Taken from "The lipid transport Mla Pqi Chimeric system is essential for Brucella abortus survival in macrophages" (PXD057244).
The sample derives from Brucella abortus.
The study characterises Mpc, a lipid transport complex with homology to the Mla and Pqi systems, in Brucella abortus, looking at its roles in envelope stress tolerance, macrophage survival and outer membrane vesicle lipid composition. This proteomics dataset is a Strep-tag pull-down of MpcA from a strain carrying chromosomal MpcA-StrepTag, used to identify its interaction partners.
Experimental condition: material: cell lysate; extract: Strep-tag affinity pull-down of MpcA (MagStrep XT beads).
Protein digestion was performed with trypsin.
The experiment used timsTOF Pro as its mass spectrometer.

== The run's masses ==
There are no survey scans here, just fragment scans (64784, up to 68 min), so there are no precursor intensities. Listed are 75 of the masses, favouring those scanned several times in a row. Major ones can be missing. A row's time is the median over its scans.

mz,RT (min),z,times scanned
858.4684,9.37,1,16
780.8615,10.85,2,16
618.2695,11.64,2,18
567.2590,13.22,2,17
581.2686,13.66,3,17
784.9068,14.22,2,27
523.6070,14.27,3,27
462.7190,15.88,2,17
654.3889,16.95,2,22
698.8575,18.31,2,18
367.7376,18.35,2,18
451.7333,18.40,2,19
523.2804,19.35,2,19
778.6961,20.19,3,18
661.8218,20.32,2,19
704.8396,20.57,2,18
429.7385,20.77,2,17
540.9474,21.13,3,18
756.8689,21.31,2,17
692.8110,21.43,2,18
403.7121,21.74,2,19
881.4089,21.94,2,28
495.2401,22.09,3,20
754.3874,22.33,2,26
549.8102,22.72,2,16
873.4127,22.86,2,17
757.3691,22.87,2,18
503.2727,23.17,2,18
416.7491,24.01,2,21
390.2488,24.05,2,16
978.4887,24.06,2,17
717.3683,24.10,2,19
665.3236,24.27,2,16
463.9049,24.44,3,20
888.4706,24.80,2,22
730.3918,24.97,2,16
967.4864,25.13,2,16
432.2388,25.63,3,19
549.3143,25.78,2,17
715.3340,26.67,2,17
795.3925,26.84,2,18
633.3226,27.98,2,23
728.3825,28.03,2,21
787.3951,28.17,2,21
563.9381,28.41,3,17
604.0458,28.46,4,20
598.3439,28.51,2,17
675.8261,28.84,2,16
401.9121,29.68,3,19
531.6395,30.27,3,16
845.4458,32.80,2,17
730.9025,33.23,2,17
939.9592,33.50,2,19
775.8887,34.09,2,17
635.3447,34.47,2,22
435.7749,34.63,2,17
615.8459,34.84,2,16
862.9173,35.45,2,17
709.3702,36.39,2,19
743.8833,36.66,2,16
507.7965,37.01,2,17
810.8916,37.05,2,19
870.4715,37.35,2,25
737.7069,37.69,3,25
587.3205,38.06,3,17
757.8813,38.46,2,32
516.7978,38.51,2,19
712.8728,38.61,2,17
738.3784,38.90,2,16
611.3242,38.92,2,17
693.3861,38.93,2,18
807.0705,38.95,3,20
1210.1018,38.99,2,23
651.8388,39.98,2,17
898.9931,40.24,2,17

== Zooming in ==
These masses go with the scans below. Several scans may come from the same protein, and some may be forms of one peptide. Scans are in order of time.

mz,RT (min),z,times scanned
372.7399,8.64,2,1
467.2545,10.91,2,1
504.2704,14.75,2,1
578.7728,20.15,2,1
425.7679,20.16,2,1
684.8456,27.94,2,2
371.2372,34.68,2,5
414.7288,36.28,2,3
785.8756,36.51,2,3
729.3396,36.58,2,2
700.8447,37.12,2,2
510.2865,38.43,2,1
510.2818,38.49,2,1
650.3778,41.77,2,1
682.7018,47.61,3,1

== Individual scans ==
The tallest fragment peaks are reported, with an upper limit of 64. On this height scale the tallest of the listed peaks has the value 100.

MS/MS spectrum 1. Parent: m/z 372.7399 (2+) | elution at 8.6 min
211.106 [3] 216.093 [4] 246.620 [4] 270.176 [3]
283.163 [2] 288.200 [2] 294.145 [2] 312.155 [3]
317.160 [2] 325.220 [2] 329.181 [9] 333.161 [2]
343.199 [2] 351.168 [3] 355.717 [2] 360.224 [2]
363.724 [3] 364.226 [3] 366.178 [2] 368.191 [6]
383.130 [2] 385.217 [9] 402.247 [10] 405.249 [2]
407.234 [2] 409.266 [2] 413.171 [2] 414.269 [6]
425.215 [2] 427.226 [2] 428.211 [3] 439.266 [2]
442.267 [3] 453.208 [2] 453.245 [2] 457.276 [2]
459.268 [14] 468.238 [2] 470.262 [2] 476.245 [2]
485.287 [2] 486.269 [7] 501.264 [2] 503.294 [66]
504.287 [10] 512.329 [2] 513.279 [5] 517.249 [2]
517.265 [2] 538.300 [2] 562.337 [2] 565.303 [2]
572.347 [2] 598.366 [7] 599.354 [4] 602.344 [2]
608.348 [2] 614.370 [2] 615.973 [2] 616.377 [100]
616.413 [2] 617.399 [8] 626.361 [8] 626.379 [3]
Annotated peaks: no assignments
Top candidate: unidentified

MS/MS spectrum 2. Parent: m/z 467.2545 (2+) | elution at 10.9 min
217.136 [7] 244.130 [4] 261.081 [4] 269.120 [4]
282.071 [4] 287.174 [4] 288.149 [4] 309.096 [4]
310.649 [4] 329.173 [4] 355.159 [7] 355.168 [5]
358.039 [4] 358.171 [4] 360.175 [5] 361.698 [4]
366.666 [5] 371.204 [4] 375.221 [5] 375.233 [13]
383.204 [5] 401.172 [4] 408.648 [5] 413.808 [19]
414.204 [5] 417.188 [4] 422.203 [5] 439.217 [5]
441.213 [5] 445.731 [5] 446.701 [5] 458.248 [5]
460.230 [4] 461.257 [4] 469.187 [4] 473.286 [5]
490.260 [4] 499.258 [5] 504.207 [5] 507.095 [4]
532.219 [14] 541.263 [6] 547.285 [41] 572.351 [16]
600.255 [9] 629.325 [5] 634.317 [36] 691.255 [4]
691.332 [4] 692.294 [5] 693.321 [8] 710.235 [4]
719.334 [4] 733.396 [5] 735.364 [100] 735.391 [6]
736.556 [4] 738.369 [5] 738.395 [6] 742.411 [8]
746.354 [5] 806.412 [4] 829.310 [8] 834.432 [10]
Annotated peaks: 375.233 [y3 +VTR] | 490.260 [y4 +D] | 547.285 [y5 +G] | 634.317 [y6 +S] | 735.364 [y7 +T] | 834.432 [y8 +V] | 541.263 [b6-H2O] | 458.248 [precursor-H2O++]
Top candidate: VVTSGDVTR
How sure: 0.99
Protein: Hydrolase, haloacid dehalogenase-like family (BruAb2_0194, Q579P6)

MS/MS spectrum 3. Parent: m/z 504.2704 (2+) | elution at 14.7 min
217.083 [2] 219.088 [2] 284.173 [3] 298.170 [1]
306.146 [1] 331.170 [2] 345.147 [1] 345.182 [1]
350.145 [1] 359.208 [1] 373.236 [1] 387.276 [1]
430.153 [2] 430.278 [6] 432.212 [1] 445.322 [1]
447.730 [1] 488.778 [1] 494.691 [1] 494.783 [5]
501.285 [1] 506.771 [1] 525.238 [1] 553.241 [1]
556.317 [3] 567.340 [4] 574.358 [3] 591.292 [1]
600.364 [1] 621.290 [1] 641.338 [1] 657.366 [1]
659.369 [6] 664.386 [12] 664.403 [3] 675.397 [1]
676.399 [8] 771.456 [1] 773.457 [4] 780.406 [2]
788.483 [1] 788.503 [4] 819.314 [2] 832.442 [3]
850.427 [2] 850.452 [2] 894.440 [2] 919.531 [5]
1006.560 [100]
Annotated peaks: 430.278 [y4] | 567.340 [y5 +H] | 284.173 [y5++] | 664.386 [y6 +P] | 894.440 [y8 +DD] | 447.730 [y8++]
Top candidate: IDDPHLAAR
How sure: 0.90
Protein: Transcriptional regulator, TetR family (BruAb1_1398, Q57CA6)

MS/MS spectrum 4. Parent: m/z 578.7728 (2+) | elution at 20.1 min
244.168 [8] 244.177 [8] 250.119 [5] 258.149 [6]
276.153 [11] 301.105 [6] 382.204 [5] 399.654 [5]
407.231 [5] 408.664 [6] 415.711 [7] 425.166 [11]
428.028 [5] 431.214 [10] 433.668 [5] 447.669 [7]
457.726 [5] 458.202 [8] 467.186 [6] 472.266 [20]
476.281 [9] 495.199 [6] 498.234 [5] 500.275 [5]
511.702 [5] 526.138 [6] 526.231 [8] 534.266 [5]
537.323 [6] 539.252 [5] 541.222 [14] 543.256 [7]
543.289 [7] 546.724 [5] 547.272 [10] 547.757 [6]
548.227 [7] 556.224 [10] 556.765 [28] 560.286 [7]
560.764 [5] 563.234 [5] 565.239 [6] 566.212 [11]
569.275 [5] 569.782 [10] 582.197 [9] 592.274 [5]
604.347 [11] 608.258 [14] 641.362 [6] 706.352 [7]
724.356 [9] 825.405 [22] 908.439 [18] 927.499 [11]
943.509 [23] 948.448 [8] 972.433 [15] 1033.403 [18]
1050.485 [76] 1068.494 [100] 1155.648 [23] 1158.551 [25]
Annotated peaks: no assignments
Top candidate: not identified

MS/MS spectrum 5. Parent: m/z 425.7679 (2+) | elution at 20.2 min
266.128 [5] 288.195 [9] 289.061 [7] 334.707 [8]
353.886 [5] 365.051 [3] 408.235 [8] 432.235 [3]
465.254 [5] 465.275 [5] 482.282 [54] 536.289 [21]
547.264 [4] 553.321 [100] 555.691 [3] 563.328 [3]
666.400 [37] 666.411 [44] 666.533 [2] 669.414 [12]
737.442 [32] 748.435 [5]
Annotated peaks: 482.282 [y4] | 553.321 [y5 +A] | 666.400 [y6 +L] | 737.442 [y7 +A] | 563.328 [b6] | 408.235 [y3-NH3] | 465.254 [y4-NH3] | 536.289 [y5-NH3]
Top candidate: LALAGHLR
How sure: 0.99
Protein: Transcriptional regulator, TetR family (BruAb1_1398, Q57CA6)

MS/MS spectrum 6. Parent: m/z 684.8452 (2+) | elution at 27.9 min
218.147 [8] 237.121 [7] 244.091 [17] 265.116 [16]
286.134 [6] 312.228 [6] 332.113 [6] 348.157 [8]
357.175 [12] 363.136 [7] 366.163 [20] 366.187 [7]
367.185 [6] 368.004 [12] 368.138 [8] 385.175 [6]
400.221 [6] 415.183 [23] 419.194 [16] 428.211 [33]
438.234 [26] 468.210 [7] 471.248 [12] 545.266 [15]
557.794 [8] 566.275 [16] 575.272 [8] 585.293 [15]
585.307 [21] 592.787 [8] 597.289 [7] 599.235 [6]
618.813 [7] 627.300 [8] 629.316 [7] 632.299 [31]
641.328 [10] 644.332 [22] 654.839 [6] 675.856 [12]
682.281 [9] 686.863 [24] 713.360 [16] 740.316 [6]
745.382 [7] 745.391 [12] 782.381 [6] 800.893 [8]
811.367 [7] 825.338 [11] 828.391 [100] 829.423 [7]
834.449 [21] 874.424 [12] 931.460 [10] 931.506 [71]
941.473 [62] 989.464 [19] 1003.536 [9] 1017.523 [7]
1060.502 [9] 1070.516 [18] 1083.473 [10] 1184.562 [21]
Annotated peaks: no assignments
Top candidate: unassigned

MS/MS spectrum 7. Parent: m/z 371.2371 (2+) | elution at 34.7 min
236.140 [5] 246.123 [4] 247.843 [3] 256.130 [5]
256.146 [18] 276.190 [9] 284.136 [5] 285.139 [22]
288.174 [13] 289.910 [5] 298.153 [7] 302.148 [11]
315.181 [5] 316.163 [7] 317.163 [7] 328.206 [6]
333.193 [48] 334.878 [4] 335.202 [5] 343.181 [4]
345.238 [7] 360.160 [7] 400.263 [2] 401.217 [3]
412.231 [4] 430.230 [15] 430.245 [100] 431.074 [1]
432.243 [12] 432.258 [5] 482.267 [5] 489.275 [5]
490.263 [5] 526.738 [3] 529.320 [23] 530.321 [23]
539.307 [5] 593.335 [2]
Annotated peaks: no assignments
Top candidate: not identified

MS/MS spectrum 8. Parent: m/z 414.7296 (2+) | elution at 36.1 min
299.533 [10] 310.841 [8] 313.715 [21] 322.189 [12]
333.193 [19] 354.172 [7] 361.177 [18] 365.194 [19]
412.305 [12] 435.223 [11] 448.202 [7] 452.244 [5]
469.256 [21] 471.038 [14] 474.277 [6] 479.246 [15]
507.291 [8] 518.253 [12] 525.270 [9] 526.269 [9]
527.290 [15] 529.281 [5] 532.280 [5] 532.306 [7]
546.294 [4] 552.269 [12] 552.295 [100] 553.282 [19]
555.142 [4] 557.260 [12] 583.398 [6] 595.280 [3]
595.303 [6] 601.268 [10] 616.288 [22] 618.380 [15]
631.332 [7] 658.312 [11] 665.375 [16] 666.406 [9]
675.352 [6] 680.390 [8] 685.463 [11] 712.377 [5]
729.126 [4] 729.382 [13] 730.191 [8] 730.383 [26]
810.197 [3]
Annotated peaks: no assignments
Top candidate: unassigned

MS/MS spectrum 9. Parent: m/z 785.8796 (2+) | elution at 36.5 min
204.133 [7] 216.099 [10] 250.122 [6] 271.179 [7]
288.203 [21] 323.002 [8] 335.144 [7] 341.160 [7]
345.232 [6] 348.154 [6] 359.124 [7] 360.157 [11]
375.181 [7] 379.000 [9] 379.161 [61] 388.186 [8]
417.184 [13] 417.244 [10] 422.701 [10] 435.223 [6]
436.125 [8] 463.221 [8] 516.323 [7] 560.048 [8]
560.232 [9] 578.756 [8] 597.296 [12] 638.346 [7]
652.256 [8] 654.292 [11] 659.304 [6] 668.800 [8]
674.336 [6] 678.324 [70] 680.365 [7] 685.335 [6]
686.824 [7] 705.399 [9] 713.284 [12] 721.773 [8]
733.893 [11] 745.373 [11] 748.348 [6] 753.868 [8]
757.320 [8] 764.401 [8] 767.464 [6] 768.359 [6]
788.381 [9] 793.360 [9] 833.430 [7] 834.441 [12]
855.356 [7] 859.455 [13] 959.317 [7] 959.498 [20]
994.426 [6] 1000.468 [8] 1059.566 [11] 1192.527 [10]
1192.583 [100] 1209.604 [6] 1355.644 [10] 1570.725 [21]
Annotated peaks: 288.203 [y2 +IR] | 417.244 [y3 +E] | 516.323 [y4 +V] | 833.430 [y7 +ETS] | 1192.583 [y10 +PDF] | 1355.644 [y11 +Y] | 678.324 [y11++] | 216.099 [b2 +SQ] | 379.161 [b3 +Y] | 271.179 [y2-NH3] | 360.157 [int. PDF]
Top candidate: SQYPDFETSVEIR
How sure: 0.90
Protein: 3-hydroxyisobutyryl-CoA hydrolase (BruAb1_0775, Q57DZ1)

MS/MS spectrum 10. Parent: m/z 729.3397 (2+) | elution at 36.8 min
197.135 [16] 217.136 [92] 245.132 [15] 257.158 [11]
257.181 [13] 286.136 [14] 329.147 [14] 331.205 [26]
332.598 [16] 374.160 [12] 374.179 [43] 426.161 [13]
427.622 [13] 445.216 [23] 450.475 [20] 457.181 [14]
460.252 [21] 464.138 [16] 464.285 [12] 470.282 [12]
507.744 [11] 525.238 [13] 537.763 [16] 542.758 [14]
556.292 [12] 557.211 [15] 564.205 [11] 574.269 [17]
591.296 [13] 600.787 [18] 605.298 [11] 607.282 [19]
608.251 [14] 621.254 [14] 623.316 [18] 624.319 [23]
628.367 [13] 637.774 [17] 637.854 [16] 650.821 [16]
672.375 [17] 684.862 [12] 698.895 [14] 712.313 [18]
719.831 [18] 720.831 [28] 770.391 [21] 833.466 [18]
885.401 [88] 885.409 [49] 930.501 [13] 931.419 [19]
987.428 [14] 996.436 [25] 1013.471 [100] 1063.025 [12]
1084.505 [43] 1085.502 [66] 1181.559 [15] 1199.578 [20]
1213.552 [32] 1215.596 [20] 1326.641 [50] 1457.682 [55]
Annotated peaks: 331.205 [y3 +GVR] | 460.252 [y4 +E] | 623.316 [y5 +Y] | 770.391 [y6 +F] | 885.409 [y7 +D] | 1013.471 [y8 +Q] | 1084.505 [y9 +A] | 542.758 [y9++] | 1213.552 [y10 +E] | 607.282 [y10++] | 1326.641 [y11 +L] | 245.132 [b2 +ML] | 374.179 [b3 +E] | 445.216 [b4 +A] | 257.158 [y2-NH3] | 605.298 [y5-H2O] | 996.436 [y8-NH3] | 217.136 [a2] | 720.831 [precursor-NH3++] | 1457.682 [precursor] | 329.147 [int. EAQ]
Top candidate: MLEAQDFYEGVR
How sure: 0.99
Protein: 3-hydroxyisobutyryl-CoA hydrolase (BruAb1_0775, Q57DZ1)

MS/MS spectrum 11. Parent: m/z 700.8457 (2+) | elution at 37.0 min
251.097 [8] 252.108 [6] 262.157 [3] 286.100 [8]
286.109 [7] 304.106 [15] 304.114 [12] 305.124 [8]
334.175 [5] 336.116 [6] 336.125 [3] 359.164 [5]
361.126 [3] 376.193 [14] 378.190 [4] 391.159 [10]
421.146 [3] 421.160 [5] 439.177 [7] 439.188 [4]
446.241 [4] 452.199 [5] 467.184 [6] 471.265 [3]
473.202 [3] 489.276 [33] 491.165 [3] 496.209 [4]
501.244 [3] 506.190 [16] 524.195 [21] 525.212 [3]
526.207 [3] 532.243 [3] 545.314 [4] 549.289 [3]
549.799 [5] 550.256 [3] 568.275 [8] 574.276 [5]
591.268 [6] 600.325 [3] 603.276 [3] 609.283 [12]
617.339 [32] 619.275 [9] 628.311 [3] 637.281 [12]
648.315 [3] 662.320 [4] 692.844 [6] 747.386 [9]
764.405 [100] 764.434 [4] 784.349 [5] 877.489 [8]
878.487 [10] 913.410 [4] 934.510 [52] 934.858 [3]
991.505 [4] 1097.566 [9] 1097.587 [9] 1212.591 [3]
Annotated peaks: no assignments
Top candidate: unknown

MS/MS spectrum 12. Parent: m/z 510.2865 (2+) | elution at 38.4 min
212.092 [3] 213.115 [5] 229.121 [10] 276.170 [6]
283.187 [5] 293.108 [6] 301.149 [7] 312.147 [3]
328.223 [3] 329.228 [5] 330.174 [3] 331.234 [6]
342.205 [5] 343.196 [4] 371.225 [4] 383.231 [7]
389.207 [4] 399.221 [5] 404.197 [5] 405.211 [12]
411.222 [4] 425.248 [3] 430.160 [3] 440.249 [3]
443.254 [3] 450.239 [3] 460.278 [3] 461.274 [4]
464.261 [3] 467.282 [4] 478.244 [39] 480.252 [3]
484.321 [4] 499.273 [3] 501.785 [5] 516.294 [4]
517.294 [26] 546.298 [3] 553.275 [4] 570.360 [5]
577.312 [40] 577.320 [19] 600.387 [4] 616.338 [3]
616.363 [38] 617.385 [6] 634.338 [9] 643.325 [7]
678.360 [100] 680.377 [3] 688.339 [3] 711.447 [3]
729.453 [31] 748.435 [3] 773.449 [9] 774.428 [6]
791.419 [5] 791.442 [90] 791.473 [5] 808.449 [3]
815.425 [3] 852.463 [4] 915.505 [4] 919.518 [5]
Annotated peaks: 276.170 [y2 +TR] | 478.244 [y4 +MA] | 577.312 [y5 +V] | 678.360 [y6 +T] | 791.442 [y7 +L] | 229.121 [b2 +DI] | 342.205 [b3 +L] | 443.254 [b4 +T] | 330.174 [y3-NH3] | 773.449 [y7-H2O] | 774.428 [y7-NH3] | 425.248 [b4-H2O] | 328.223 [int. ILT]
Top candidate: DILTVMATR
How sure: 0.90
Protein: 3-hydroxyisobutyryl-CoA hydrolase (BruAb1_0775, Q57DZ1)

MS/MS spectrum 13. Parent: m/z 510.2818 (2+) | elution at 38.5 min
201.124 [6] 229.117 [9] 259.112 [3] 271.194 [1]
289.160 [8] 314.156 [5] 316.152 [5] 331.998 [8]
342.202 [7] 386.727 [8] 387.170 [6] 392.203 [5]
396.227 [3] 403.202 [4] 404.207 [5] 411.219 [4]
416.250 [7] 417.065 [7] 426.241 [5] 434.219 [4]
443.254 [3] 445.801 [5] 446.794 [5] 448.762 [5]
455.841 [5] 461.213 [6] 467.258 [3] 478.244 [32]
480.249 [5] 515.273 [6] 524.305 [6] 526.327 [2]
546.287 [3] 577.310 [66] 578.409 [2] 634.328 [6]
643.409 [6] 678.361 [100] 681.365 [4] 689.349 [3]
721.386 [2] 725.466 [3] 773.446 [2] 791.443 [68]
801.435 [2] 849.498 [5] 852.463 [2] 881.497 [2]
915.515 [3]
Same precursor as scan 12 and at about the same time. Recurring here: scan 12's b2, b3, b4, y4, y5, y6 and y7.
Annotated peaks: 478.244 [y4] | 577.310 [y5 +V] | 289.160 [y5++] | 678.361 [y6 +T] | 791.443 [y7 +L] | 396.227 [y7++] | 229.117 [b2 +DI] | 342.202 [b3 +L] | 443.254 [b4 +T] | 461.213 [y4-NH3] | 524.305 [b5-H2O] | 201.124 [a2] | 403.202 [int. TVMA]
Top candidate: DILTVMATR
How sure: 0.99
Protein: 3-hydroxyisobutyryl-CoA hydrolase (BruAb1_0775, Q57DZ1)

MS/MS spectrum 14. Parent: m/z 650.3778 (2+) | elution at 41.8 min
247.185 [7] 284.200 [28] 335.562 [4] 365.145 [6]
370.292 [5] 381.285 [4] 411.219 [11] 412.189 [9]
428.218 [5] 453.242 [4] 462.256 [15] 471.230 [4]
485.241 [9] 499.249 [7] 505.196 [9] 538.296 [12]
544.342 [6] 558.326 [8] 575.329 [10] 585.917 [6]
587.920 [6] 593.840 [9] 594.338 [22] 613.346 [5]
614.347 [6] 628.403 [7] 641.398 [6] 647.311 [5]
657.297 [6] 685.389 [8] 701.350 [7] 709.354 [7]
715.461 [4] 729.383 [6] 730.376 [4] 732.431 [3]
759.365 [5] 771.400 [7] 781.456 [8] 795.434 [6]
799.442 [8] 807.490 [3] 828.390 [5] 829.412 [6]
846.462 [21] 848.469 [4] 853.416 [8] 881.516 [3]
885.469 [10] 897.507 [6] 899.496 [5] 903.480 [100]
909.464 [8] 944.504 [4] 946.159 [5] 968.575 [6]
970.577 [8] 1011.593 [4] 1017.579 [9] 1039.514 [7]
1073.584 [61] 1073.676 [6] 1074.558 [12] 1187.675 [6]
Annotated peaks: 462.256 [y4] | 846.462 [y8] | 903.480 [y9 +G] | 1073.584 [y11 +GI] | 593.840 [y12++ +L] | 284.200 [b3 +ILG] | 885.469 [y9-H2O]
Top candidate: ILGIGDGVLTDVK
How sure: 0.99
Protein: Hydrolase, haloacid dehalogenase-like family (BruAb2_0194, Q579P6)

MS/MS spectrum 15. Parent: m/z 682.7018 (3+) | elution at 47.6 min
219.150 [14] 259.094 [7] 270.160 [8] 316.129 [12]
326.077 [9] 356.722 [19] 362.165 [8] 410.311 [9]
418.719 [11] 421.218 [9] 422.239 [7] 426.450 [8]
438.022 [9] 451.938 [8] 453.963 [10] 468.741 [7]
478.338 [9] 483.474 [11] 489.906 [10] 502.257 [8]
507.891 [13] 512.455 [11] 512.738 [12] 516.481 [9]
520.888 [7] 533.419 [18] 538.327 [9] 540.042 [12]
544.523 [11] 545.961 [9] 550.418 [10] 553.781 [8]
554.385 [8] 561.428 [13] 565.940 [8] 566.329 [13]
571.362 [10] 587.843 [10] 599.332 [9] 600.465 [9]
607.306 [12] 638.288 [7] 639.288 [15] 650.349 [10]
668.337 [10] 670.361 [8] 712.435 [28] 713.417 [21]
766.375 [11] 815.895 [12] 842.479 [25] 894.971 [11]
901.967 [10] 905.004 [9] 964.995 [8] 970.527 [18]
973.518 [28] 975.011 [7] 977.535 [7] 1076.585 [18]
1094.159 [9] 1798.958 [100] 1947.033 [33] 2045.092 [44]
Annotated peaks: no assignments
Top candidate: unassigned

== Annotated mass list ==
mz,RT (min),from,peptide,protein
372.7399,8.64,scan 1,unknown,-
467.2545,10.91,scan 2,VVTSGDVTR,"Hydrolase, haloacid dehalogenase-like family (Q579P6)"
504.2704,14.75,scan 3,IDDPHLAAR,"Transcriptional regulator, TetR family (Q57CA6)"
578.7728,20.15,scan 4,unknown,-
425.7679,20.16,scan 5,LALAGHLR,"Transcriptional regulator, TetR family (Q57CA6)"
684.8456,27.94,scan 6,unknown,-
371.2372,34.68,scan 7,unknown,-
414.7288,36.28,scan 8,unknown,-
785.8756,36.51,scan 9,SQYPDFETSVEIR,3-hydroxyisobutyryl-CoA hydrolase (Q57DZ1)
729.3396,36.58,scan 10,MLEAQDFYEGVR,3-hydroxyisobutyryl-CoA hydrolase (Q57DZ1)
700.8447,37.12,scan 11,unknown,-
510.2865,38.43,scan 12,DILTVMATR,3-hydroxyisobutyryl-CoA hydrolase (Q57DZ1)
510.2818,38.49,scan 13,DILTVMATR,3-hydroxyisobutyryl-CoA hydrolase (Q57DZ1)
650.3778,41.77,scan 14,ILGIGDGVLTDVK,"Hydrolase, haloacid dehalogenase-like family (Q579P6)"
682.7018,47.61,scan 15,unknown,-

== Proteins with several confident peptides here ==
- Scans 2 and 14: 2 peptides of Hydrolase, haloacid dehalogenase-like family (BruAb2_0194, Q579P6). These scans cover residues 79-87 and 219-231 of its 282 residues.
- Scans 3 and 5: 2 peptides of Transcriptional regulator, TetR family (BruAb1_1398, Q57CA6). These scans cover residues 172-188 of its 241 residues.
- Scans 9, 10, 12 and 13: 3 peptides of 3-hydroxyisobutyryl-CoA hydrolase (BruAb1_0775, Q57DZ1). These scans cover residues 213-225, 257-265 and 299-310 of its 349 residues.